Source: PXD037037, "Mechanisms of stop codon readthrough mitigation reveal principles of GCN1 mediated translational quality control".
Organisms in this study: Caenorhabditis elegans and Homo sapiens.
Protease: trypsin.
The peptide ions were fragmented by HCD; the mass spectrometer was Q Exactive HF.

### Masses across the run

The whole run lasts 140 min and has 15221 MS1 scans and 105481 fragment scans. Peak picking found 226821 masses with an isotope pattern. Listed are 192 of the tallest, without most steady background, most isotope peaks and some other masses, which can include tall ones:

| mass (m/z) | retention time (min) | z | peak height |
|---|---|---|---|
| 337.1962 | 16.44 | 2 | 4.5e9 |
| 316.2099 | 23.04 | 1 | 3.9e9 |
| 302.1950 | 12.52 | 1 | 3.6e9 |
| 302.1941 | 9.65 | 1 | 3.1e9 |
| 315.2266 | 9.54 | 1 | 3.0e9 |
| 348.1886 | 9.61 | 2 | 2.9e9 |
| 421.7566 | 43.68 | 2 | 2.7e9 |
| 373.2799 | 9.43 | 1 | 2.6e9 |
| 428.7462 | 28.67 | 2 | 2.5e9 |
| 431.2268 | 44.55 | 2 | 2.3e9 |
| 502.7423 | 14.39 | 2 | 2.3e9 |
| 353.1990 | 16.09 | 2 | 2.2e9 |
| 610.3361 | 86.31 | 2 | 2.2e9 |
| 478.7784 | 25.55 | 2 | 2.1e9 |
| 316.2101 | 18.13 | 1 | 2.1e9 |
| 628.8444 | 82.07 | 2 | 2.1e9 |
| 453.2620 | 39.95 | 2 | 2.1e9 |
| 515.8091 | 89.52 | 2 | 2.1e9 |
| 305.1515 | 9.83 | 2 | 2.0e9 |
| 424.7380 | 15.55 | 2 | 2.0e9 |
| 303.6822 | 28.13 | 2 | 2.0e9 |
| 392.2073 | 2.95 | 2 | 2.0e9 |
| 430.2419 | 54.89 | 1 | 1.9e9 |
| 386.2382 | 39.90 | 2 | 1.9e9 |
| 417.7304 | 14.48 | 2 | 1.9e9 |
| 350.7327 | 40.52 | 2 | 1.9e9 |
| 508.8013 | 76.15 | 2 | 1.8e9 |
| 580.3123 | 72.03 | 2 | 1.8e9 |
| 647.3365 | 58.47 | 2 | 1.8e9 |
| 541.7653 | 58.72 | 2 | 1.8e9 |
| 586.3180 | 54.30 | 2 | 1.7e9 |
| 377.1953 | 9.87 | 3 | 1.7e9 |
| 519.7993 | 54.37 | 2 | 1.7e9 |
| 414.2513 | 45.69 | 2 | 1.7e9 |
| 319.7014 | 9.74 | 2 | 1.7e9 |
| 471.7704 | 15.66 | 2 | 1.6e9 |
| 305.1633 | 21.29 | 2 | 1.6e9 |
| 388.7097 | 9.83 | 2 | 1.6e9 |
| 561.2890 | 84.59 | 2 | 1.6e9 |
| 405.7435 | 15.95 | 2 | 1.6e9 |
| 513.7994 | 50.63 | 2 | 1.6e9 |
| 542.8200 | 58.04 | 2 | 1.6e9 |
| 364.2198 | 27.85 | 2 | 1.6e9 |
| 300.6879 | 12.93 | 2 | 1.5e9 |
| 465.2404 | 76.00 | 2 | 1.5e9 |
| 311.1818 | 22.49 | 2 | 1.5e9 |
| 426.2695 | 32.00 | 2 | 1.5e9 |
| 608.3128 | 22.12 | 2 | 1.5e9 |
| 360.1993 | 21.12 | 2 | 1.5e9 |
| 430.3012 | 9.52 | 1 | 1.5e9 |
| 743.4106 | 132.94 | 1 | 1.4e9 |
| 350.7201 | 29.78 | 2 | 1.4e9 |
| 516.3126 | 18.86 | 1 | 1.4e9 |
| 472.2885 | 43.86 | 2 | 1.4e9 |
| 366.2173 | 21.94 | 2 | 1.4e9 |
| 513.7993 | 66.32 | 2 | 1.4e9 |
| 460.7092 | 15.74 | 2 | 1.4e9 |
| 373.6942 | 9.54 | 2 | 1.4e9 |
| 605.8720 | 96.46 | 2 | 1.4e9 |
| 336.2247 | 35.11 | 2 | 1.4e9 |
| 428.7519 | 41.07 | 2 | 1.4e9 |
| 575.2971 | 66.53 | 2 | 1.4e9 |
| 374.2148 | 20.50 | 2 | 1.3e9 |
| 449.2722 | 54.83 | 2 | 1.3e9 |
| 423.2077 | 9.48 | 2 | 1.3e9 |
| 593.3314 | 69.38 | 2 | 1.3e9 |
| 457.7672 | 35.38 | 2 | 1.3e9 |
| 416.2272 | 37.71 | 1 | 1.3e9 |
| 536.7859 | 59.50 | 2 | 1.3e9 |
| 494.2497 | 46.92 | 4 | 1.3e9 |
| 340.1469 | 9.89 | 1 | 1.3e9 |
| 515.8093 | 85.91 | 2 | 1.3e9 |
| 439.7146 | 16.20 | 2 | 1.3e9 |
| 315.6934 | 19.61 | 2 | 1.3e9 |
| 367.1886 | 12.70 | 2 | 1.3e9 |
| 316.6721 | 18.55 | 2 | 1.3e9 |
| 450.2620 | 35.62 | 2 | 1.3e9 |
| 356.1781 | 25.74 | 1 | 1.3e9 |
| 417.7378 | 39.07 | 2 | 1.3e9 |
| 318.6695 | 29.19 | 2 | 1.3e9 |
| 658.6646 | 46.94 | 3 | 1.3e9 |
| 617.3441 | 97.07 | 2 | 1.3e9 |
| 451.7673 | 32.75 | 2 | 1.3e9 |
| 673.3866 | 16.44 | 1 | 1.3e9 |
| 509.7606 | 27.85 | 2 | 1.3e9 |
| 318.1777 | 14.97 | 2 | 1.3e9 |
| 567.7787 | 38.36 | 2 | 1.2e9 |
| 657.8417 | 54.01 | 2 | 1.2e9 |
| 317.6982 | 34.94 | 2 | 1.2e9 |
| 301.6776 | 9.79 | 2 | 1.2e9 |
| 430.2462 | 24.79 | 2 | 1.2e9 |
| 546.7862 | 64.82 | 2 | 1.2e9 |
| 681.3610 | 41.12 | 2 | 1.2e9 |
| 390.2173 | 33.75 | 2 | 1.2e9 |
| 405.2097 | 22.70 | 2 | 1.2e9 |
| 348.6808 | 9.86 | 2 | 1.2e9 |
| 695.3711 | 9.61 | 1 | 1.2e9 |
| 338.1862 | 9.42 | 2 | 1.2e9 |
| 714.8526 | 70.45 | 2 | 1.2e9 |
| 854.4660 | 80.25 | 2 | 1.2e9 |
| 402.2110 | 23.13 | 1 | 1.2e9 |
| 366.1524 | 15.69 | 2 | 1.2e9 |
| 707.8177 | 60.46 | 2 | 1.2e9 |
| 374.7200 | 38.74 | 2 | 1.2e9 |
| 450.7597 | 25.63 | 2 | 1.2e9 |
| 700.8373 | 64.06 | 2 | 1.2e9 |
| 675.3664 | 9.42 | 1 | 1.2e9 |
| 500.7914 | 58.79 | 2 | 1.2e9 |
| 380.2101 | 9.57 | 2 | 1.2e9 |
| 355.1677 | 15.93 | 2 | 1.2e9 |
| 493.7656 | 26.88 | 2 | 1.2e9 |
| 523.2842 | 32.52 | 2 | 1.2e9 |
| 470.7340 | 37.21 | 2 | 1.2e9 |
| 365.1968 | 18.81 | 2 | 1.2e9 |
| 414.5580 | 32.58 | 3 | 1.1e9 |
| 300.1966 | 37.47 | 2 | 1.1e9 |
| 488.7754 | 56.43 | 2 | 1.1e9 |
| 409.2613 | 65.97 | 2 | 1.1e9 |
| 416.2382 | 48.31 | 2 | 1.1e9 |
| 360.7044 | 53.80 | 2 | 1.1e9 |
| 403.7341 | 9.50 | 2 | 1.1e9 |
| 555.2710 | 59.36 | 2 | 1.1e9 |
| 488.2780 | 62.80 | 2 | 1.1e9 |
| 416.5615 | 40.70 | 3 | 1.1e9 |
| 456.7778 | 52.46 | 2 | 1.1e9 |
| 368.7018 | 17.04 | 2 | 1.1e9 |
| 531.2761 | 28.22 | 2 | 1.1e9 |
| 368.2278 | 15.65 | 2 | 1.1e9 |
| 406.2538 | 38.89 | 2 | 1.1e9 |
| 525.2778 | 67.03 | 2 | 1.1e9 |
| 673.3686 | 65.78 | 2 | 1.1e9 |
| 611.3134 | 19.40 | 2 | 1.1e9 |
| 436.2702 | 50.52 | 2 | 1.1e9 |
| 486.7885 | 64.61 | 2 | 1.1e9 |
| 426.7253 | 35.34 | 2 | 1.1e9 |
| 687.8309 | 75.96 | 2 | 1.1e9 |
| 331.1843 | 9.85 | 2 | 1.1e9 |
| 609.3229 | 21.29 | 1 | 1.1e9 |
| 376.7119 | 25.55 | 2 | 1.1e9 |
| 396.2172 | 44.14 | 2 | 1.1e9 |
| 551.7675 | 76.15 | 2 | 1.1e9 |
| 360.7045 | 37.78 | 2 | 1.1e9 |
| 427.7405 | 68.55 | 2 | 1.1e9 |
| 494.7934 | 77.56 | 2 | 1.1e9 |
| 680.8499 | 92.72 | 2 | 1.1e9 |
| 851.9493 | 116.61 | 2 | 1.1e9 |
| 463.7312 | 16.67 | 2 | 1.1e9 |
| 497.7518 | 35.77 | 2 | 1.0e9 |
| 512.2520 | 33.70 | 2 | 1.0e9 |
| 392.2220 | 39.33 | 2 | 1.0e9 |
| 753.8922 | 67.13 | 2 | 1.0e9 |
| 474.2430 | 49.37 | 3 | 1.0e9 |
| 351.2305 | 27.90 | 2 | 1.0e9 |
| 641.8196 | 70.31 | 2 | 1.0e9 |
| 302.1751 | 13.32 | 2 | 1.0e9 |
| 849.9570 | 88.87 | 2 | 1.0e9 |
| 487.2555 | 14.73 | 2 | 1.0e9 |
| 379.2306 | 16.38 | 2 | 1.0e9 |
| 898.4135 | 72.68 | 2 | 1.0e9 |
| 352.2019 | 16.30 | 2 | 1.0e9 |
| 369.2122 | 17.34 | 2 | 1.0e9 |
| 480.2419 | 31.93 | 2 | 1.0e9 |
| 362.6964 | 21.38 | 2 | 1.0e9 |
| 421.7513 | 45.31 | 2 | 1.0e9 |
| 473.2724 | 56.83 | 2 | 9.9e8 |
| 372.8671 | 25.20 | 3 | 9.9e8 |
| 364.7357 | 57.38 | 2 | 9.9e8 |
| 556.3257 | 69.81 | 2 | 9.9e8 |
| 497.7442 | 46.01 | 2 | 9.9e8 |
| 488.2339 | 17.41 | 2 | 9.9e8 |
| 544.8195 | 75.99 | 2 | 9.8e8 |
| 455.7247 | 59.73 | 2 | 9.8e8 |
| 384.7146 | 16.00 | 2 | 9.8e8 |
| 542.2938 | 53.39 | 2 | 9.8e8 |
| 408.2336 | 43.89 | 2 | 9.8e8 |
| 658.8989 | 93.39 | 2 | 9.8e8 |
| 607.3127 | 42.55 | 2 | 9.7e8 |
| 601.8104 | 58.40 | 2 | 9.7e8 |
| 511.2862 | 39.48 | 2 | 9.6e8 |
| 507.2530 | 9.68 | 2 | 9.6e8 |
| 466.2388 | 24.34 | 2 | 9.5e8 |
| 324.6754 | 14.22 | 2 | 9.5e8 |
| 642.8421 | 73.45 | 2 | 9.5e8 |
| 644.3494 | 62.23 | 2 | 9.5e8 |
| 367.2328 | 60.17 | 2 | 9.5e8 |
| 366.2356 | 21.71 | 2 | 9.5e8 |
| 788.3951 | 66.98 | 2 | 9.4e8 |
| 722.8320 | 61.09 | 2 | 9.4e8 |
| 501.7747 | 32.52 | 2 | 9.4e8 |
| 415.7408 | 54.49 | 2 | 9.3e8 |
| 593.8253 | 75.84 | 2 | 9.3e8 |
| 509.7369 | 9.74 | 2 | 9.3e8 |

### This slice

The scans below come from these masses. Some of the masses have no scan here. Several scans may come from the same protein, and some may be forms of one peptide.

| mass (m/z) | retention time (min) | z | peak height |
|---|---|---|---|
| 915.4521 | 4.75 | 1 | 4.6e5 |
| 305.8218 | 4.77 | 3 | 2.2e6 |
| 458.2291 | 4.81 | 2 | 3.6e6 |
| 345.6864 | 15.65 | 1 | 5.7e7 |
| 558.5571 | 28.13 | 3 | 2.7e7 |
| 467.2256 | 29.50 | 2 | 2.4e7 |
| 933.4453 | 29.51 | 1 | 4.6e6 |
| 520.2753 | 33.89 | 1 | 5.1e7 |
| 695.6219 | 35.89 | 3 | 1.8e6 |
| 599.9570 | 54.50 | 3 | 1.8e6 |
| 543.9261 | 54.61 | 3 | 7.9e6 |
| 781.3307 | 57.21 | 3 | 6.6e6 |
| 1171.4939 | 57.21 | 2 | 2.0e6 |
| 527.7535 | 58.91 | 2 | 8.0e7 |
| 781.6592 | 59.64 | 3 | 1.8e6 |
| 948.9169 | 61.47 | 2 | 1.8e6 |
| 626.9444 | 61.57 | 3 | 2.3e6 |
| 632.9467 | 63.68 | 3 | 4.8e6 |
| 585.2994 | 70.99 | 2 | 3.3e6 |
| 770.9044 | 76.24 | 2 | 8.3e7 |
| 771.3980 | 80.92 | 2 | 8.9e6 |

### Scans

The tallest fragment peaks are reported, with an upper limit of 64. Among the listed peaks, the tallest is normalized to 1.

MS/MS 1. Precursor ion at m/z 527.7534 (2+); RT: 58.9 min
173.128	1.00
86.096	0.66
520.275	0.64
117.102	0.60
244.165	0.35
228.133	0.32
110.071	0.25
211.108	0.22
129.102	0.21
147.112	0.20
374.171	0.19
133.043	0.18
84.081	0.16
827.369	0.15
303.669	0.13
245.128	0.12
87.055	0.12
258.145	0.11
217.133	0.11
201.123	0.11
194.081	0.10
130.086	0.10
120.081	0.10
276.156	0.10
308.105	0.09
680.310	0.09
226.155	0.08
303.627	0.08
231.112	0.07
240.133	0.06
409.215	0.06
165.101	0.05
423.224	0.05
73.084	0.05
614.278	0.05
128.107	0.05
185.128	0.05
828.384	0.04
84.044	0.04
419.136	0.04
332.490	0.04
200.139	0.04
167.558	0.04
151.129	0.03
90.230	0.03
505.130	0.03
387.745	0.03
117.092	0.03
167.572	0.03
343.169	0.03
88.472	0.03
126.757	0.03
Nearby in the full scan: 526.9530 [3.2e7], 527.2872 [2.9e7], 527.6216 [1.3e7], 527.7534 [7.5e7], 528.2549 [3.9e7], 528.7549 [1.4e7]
Rank 1: VQFC(cam)PFEK, 99%
From: Large ribosomal subunit protein mL53 (MRPL53, Q96EL3, Homo sapiens)
Peak identities:
147.11,y1
276.16,y2
423.22,y3
520.28,y4
680.31,y5
827.37,y6
228.13,b2
129.10,y1-H2O
130.09,y1-NH3
258.15,y2-H2O
211.11,b2-NH3
614.28,b5-H2O
200.14,a2
374.17,PFE internal
84.04,imm E-H2O
84.08,imm K-NH3
120.08,imm F
133.04,imm C(cam)

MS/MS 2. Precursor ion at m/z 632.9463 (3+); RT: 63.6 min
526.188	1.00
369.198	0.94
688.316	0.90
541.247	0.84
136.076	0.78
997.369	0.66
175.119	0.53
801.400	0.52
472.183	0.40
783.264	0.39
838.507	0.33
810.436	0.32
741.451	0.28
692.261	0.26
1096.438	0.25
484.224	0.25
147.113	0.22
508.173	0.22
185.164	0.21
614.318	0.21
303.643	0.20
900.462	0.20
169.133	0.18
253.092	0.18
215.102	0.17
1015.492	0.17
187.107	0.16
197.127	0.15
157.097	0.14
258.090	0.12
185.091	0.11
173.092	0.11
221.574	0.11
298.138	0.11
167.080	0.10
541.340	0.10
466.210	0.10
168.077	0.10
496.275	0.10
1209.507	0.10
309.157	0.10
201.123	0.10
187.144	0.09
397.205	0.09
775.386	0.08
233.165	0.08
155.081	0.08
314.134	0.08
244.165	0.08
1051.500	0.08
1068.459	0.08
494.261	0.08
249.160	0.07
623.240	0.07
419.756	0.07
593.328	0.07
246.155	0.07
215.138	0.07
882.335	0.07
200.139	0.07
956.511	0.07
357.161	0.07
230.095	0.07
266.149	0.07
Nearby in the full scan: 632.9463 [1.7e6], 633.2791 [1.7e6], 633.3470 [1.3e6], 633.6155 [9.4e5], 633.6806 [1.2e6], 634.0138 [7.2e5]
Rank 1: HDGSEPC(cam)VDVLFGDGHR, 99%
From: Large ribosomal subunit protein mL53 (MRPL53, Q96EL3, Homo sapiens)
Peak identities:
175.12,y1
369.20,y3
484.22,y4
541.25,y5
688.32,y6
801.40,y7
900.46,y8
1015.49,y9
253.09,b2
526.19,b5
623.24,b6
783.26,b7
882.34,b8
997.37,b9
1096.44,b10
1209.51,b11
466.21,y4-H2O
508.17,b5-H2O
187.11,VD-CO internal
215.10,VD internal
230.10,PC(cam)-CO internal
258.09,PC(cam) internal
314.13,SEP internal
357.16,PC(cam)V internal
472.18,PC(cam)VD internal

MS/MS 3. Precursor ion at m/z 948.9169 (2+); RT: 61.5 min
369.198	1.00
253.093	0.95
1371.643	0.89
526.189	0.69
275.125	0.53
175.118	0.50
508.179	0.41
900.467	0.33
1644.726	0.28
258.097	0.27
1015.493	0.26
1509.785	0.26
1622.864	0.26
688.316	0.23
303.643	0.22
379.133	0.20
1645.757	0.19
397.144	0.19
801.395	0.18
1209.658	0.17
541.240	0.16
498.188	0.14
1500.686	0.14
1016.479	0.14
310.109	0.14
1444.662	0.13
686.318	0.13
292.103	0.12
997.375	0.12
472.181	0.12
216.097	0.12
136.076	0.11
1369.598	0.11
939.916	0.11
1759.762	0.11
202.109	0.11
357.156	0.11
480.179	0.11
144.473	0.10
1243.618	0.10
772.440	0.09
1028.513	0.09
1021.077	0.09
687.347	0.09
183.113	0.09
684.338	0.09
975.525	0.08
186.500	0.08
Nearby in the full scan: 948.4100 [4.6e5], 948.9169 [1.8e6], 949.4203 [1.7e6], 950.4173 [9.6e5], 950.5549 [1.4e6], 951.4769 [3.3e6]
The same neutral mass as scan 2, at another charge, but 2 min earlier. Shared peaks include scan 2's b9, y1, y3, y5, y6, y7, y8 and y9.
Rank 1: HDGSEPC(cam)VDVLFGDGHR, 99%
From: Large ribosomal subunit protein mL53 (MRPL53, Q96EL3, Homo sapiens)
Peak identities:
175.12,y1
369.20,y3
541.24,y5
688.32,y6
801.40,y7
900.47,y8
1015.49,y9
1371.64,y12
686.32,y12++
1500.69,y13
1644.73,y15
1759.76,y16
253.09,b2
310.11,b3
397.14,b4
526.19,b5
997.38,b9
292.10,b3-H2O
379.13,b4-H2O
508.18,b5-H2O
939.92,p-H2O++
357.16,PC(cam)V internal
472.18,PC(cam)VD internal
684.34,PC(cam)VDVL internal

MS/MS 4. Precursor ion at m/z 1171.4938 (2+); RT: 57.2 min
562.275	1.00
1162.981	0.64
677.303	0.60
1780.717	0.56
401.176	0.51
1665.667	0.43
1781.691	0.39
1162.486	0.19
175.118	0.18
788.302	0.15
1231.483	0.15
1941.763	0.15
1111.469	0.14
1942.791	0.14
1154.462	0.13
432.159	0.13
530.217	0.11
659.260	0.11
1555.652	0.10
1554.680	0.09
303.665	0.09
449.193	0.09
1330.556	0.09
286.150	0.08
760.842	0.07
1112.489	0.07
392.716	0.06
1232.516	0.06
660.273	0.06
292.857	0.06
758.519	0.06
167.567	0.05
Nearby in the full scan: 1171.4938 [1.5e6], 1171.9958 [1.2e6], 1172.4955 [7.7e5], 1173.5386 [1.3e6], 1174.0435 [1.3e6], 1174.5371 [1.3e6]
Rank 1: REDEEESLNEVGYDDIGGC(cam)R, 99%
From: Transitional endoplasmic reticulum ATPase (VCP, P55072, Homo sapiens)
Peak identities:
175.12,y1
449.19,y4
562.28,y5
677.30,y6
1111.47,y10
1554.68,y14
286.15,b2
401.18,b3
530.22,b4
659.26,b5
788.30,b6
1231.48,b10
1330.56,b11
1665.67,b14
1780.72,b15
432.16,y4-NH3
660.27,y6-NH3
1162.49,p-H2O++
1162.98,p-NH3++

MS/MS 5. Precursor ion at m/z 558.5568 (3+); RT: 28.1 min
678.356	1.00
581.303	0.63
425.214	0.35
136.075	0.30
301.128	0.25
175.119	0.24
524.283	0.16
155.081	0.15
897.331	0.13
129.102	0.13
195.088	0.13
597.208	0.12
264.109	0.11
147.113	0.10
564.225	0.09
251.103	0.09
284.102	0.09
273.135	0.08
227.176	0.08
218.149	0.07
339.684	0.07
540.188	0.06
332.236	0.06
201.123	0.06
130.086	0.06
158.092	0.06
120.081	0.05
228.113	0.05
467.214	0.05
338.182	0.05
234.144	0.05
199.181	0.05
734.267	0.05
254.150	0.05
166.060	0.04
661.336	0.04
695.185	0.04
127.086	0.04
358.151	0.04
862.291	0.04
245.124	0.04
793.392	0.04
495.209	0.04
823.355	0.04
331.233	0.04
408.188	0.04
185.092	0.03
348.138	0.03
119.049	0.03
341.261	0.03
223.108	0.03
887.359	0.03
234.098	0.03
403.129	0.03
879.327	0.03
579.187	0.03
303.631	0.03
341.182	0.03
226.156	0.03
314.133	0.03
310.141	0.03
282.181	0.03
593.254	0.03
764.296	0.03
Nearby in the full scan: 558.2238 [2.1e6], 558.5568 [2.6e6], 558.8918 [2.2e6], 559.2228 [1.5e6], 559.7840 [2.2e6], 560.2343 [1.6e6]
Rank 1: unknown

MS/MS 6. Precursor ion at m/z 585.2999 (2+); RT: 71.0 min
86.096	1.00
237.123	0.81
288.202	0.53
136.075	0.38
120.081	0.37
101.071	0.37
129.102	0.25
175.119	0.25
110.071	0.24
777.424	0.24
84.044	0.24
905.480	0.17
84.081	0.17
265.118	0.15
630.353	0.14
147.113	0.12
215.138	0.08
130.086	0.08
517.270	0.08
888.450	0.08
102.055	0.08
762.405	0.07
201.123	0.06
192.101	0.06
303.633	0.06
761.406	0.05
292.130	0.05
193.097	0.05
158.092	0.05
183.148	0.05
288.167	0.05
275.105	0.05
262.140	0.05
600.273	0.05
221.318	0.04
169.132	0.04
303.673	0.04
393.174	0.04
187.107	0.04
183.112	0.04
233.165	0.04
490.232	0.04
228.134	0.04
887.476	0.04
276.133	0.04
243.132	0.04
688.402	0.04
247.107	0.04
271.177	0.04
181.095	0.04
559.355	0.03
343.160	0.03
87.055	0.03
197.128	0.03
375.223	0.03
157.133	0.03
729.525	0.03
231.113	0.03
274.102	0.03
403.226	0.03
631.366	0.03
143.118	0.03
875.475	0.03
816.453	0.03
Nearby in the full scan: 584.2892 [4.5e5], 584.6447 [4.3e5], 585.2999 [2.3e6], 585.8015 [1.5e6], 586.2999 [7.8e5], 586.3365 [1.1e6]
Rank 1: TYQFLNDIR, 99%
From: Ribosomal RNA processing protein 36 homolog (RRP36, Q96EU6, Homo sapiens)
Peak identities:
175.12,y1
288.20,y2
403.23,y3
517.27,y4
630.35,y5
777.42,y6
905.48,y7
265.12,b2
393.17,b3
158.09,y1-NH3
271.18,y2-NH3
887.48,y7-H2O
888.45,y7-NH3
247.11,b2-H2O
237.12,a2
228.13,LN internal
276.13,QF internal
292.13,YQ internal
343.16,LND internal
84.04,imm Q-NH3
86.10,imm L/I
87.06,imm N
101.07,imm Q
120.08,imm F
136.08,imm Y

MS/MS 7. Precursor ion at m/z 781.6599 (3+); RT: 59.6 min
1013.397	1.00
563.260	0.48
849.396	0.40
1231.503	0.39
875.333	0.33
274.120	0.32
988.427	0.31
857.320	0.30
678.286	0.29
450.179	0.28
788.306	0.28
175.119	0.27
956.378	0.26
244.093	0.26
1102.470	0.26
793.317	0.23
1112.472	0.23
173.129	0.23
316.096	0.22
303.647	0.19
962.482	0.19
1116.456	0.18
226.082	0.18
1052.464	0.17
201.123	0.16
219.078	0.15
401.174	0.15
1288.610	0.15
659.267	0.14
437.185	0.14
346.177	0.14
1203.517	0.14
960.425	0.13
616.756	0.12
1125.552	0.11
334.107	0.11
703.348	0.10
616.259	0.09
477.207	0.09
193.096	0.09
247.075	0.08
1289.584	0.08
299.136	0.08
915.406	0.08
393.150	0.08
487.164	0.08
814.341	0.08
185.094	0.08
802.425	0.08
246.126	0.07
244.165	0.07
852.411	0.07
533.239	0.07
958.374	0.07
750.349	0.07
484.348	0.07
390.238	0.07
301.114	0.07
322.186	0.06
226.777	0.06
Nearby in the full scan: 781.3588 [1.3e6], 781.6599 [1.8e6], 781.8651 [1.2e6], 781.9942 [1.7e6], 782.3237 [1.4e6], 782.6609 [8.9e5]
Rank 1: not identified

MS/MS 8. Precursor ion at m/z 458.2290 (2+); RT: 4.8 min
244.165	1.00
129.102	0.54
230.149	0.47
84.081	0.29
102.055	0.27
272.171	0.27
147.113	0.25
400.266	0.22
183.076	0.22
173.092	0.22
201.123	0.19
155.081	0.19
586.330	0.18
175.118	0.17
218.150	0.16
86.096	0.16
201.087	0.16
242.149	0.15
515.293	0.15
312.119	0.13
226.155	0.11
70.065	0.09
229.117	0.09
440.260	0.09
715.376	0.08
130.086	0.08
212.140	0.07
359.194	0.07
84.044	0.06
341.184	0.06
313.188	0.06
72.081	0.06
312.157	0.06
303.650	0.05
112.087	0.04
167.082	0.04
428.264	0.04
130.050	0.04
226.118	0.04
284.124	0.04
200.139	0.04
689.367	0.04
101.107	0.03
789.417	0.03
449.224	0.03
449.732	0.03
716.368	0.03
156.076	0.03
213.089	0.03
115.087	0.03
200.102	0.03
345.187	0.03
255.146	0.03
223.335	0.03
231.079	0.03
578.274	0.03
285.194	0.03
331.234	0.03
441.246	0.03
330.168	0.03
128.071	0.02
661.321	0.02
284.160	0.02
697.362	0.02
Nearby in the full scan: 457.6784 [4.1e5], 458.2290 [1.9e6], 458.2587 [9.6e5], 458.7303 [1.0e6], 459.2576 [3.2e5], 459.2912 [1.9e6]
Rank 1: EAEADKPR, 99%
From: Ribosome biogenesis protein NOP53 (NOP53, Q9NZM5, Homo sapiens)
Peak identities:
175.12,y1
272.17,y2
400.27,y3
515.29,y4
586.33,y5
715.38,y6
201.09,b2
255.15,y2-NH3
697.36,y6-H2O
183.08,b2-H2O
312.12,b3-H2O
102.06,a1
173.09,a2
449.22,p-H2O++
341.18,DKP internal
70.07,imm P
84.04,imm E-H2O
84.08,imm K-NH3
101.11,imm K
112.09,imm R-NH3

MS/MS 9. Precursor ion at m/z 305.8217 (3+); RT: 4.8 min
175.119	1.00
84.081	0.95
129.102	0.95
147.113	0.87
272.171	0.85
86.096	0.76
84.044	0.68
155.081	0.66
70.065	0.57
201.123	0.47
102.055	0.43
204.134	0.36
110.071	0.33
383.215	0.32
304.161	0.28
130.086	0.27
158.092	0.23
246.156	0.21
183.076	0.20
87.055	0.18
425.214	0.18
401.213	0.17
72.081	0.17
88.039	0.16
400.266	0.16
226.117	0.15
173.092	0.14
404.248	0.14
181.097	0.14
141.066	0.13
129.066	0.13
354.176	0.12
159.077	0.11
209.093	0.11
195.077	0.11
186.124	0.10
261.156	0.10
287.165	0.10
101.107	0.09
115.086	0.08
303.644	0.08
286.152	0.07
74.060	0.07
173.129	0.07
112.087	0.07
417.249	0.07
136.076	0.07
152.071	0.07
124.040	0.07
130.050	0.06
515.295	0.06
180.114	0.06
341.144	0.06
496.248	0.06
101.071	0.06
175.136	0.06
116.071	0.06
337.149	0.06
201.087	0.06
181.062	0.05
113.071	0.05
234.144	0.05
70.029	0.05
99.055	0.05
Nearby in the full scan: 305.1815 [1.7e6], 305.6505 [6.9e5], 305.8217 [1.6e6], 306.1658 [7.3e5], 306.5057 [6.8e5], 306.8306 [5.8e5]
The same neutral mass as scan 8, in a different charge state and at about the same time. Shared peaks include that scan's b2, y1, y2, y3 and y4.
Rank 1: EAEADKPR, 99%
From: Ribosome biogenesis protein NOP53 (NOP53, Q9NZM5, Homo sapiens)
Peak identities:
175.12,y1
272.17,y2
400.27,y3
515.30,y4
201.09,b2
158.09,y1-NH3
183.08,b2-H2O
102.06,a1
173.09,a2
70.07,imm P
84.04,imm E-H2O
84.08,imm K-NH3
88.04,imm D
101.11,imm K
112.09,imm R-NH3

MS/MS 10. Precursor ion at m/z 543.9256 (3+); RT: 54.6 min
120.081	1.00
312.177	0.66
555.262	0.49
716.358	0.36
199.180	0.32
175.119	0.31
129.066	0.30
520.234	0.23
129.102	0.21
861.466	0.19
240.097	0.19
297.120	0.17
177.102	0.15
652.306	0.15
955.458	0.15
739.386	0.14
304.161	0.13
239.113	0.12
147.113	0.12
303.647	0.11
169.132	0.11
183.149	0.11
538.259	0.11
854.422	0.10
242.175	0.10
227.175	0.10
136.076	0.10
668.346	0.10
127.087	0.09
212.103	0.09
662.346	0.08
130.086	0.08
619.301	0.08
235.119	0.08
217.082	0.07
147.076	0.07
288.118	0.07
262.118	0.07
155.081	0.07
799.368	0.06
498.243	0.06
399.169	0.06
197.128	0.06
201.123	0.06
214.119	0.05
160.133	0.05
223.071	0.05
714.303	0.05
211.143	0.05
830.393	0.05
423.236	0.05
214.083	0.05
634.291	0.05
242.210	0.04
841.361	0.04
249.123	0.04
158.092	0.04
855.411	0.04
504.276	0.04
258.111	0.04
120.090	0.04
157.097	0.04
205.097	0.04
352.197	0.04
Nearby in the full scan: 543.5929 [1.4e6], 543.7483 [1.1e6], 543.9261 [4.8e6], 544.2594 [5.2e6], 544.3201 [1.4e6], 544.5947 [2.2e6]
Rank 1: EQGFGGVTDAIGADHR, 99%
From: Dihydroorotate dehydrogenase (quinone), mitochondrial (DHODH, Q02127, Homo sapiens)
Peak identities:
175.12,y1
312.18,y2
498.24,y4
555.26,y5
668.35,y6
739.39,y7
955.46,y9
258.11,b2
158.09,y1-NH3
240.10,b2-H2O
297.12,b3-H2O
129.07,GA internal
129.10,GV-CO internal
157.10,GV internal
177.10,GF-CO internal
201.12,VT internal
205.10,GF internal
214.12,GGV internal
217.08,TD internal
262.12,GFG internal
288.12,TDA internal
120.08,imm F

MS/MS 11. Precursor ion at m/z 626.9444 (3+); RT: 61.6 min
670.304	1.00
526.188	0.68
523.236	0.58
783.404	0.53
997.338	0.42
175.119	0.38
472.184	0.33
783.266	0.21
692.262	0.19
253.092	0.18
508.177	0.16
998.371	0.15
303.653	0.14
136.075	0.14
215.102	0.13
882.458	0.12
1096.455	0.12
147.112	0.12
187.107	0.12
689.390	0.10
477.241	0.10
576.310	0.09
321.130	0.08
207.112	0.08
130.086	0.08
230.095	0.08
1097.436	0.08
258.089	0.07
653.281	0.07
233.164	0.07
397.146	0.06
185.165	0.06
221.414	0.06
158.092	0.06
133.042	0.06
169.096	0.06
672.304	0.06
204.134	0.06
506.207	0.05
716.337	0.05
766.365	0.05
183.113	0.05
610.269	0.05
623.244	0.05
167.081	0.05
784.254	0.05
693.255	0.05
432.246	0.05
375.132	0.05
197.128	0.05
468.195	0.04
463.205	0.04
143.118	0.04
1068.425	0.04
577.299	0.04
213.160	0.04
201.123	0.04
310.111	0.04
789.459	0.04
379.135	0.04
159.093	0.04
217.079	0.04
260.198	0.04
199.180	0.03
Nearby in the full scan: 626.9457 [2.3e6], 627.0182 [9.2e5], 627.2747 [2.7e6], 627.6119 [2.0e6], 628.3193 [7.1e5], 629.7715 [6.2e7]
Relative to scan 2, this peptide measures about 18.01 Da lighter. Shared peaks include scan 2's b2, b5, b6, b7 and y1. Shifted by that mass: scan 2's y5 to 523.24, y6 to 670.30, y8 to 882.46.
Rank 1: HDGSEPC(cam)VDVLFGD(-h2o)GHR, 85%
From: Large ribosomal subunit protein mL53 (MRPL53, Q96EL3, Homo sapiens)
Peak identities:
175.12,y1
523.24,y5
670.30,y6
882.46,y8
253.09,b2
310.11,b3
397.15,b4
526.19,b5
623.24,b6
783.27,b7
158.09,y1-NH3
506.21,y5-NH3
653.28,y6-NH3
766.37,y7-NH3
379.14,b4-H2O
508.18,b5-H2O
185.17,VL-CO internal
187.11,VD-CO internal
213.16,VL internal
215.10,VD internal
230.10,PC(cam)-CO internal
258.09,PC(cam) internal
375.13,C(cam)VD internal
472.18,PC(cam)VD internal
133.04,imm C(cam)

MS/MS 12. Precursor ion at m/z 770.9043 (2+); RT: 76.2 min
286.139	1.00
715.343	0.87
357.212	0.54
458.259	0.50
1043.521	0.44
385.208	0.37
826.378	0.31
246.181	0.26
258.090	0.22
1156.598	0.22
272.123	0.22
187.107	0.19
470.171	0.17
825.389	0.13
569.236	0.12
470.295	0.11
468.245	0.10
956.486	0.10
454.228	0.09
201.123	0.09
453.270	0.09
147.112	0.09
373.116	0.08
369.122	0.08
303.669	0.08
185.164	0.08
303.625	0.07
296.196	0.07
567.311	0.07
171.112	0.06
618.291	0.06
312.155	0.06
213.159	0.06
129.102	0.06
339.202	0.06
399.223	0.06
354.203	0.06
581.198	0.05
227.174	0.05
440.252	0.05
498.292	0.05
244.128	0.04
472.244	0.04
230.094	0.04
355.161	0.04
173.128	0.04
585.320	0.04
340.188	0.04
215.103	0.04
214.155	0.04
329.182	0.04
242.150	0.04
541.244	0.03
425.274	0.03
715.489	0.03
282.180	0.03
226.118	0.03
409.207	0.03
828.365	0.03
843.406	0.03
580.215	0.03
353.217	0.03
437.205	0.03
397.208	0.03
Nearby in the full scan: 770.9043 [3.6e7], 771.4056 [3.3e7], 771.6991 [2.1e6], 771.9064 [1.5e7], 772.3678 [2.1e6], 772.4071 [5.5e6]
Rank 1: LGDVISIQPC(cam)PDVK, 99%
From: Transitional endoplasmic reticulum ATPase (VCP, P55072, Homo sapiens)
Peak identities:
147.11,y1
246.18,y2
458.26,y4
618.29,y5
715.34,y6
843.41,y7
956.49,y8
1043.52,y9
1156.60,y10
171.11,b2
286.14,b3
385.21,b4
498.29,b5
585.32,b6
129.10,y1-H2O
440.25,y4-H2O
825.39,y7-H2O
826.38,y7-NH3
567.31,b6-H2O
357.21,a4
470.30,a5
173.13,IS-CO internal
185.16,VI-CO internal
187.11,DV-CO internal
201.12,IS internal
213.16,VI internal
214.16,IQ-CO internal
215.10,DV internal
226.12,QP internal
230.09,PC(cam)-CO internal
242.15,IQ internal
258.09,PC(cam) internal
272.12,GDV internal
312.16,PDV internal
329.18,SIQ internal
339.20,IQP internal
373.12,C(cam)PD internal
470.17,PC(cam)PD internal
569.24,PC(cam)PDV internal

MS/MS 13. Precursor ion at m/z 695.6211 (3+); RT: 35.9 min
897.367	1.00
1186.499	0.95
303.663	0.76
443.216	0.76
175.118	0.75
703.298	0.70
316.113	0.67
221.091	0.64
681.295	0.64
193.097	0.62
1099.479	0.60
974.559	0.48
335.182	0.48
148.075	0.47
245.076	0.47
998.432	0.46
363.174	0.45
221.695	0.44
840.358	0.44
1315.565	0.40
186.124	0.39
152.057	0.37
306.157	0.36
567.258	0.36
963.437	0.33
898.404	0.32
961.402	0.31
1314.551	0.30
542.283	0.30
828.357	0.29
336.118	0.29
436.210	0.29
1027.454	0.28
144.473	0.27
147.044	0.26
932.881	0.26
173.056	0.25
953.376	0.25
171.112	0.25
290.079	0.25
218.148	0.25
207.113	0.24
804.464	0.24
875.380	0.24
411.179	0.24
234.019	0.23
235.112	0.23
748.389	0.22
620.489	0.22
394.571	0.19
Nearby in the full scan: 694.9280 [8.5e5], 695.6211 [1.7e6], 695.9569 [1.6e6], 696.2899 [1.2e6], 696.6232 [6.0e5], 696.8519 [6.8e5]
Rank 1: none found

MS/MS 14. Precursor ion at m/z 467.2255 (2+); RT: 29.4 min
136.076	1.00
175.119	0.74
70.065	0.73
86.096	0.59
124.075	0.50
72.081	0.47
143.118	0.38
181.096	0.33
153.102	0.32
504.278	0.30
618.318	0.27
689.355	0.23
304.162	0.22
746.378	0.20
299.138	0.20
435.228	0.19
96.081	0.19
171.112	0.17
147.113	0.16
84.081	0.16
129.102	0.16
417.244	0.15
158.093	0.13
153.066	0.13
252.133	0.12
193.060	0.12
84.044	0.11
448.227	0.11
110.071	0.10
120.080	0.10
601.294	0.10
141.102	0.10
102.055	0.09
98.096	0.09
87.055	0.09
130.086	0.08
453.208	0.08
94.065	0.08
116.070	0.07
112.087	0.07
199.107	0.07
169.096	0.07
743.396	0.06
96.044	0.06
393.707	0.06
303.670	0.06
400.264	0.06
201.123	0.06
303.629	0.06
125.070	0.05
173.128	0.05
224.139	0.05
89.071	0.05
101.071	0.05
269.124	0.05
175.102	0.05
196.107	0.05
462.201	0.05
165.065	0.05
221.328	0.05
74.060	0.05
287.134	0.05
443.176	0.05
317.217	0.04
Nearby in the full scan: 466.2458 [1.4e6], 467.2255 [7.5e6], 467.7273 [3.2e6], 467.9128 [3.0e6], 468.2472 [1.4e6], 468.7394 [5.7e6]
Rank 1: (ac)-MAAGGSGVGGK, 99%
From: Ribosome biogenesis protein NOP53 (NOP53, Q9NZM5, Homo sapiens)
Peak identities:
147.11,y1
417.24,y5
504.28,y6
618.32,y8
689.36,y9
129.10,y1-H2O
130.09,y1-NH3
601.29,y8-NH3
72.08,imm V
84.08,imm K-NH3

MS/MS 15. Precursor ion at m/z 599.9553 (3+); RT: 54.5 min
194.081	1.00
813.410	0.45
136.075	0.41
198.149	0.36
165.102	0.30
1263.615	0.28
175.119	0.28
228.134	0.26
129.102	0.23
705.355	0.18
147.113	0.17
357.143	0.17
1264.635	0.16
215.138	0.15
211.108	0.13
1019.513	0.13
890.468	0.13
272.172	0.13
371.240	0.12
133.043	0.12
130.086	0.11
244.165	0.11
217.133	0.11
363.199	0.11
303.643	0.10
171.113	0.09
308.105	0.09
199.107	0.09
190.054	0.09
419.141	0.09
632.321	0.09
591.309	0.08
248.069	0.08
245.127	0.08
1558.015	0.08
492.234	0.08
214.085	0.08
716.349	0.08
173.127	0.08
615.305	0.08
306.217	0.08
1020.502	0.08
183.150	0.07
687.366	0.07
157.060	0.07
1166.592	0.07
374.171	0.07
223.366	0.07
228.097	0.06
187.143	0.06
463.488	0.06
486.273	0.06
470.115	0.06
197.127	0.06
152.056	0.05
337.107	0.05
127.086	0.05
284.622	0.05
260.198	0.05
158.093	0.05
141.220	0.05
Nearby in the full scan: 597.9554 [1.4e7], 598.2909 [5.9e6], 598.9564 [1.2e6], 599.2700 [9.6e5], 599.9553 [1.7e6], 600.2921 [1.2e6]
Compared with scan 1, this peptide measures about 743.35 Da heavier. Shared peaks include scan 1's b2. Moved by the same mass: scan 1's y1 to 890.47 (y7 here), y2 to 1019.51 (y8 here), y3 to 1166.59 (y9 here), y4 to 1263.62 (y10 here).
Rank 1: VQFC(cam)PFEK(cam)NVESTR, 75%
From: Large ribosomal subunit protein mL53 (MRPL53, Q96EL3, Homo sapiens), if the peptide is right
Peak identities:
175.12,y1
363.20,y3
492.23,y4
591.31,y5
705.36,y6
890.47,y7
1019.51,y8
1166.59,y9
1263.62,y10
632.32,y10++
228.13,b2
158.09,y1-NH3
211.11,b2-NH3
374.17,PFE internal
133.04,imm C(cam)

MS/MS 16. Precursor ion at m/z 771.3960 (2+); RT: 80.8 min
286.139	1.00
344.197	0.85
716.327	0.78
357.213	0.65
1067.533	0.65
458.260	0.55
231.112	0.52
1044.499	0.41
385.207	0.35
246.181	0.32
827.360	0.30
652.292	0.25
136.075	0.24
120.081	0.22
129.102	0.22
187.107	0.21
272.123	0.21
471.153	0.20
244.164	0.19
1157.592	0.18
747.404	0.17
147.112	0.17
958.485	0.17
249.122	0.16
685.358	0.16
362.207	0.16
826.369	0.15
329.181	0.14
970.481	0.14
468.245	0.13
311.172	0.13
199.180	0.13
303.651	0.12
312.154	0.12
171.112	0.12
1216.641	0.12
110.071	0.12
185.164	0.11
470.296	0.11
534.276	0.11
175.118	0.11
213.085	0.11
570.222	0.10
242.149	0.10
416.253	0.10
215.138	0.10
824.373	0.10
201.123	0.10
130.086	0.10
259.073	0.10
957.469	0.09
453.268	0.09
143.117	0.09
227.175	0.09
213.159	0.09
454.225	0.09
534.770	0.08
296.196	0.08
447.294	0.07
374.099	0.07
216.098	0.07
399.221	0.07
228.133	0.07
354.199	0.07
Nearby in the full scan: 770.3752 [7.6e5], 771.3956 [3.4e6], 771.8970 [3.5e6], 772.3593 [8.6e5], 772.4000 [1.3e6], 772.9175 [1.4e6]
Rank 1: unknown

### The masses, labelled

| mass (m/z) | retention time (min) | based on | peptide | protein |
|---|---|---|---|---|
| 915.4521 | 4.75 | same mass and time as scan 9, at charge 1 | EAEADKPR | NOP53 |
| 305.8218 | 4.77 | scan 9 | EAEADKPR | NOP53 |
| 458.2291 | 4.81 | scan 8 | EAEADKPR | NOP53 |
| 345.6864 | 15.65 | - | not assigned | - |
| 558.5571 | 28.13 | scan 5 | not assigned | - |
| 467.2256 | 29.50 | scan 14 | (ac)-MAAGGSGVGGK | NOP53 |
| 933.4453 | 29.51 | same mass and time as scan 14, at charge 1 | (ac)-MAAGGSGVGGK | NOP53 |
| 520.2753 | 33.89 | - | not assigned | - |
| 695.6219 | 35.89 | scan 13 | not assigned | - |
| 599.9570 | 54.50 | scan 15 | VQFC(cam)PFEK(cam)NVESTR (uncertain) | MRPL53, if the peptide is right |
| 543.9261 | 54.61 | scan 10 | EQGFGGVTDAIGADHR | DHODH |
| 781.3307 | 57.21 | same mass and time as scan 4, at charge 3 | REDEEESLNEVGYDDIGGC(cam)R | VCP |
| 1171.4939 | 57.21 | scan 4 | REDEEESLNEVGYDDIGGC(cam)R | VCP |
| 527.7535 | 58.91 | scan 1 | VQFC(cam)PFEK | MRPL53 |
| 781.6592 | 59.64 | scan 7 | not assigned | - |
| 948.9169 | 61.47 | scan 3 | HDGSEPC(cam)VDVLFGDGHR | MRPL53 |
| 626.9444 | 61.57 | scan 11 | HDGSEPC(cam)VDVLFGD(-h2o)GHR | MRPL53 |
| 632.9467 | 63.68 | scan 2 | HDGSEPC(cam)VDVLFGDGHR | MRPL53 |
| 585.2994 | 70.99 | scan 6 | TYQFLNDIR | RRP36 |
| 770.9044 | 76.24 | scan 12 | LGDVISIQPC(cam)PDVK | VCP |
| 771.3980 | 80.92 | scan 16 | not assigned | - |

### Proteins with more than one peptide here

- Scans 1, 2, 3 and 11: 2 peptides of Large ribosomal subunit protein mL53 (MRPL53, Q96EL3, Homo sapiens). These scans cover residues 18-25 and 57-73 of its 112 residues. Scan 15 may belong here too.
- Scans 4 and 12: 2 peptides of Transitional endoplasmic reticulum ATPase (VCP, P55072, Homo sapiens). These scans cover residues 96-109 and 191-210 of its 806 residues.
- Scans 8, 9 and 14: 2 peptides of Ribosome biogenesis protein NOP53 (NOP53, Q9NZM5, Homo sapiens). These scans cover residues 1-11 and 397-404 of its 478 residues.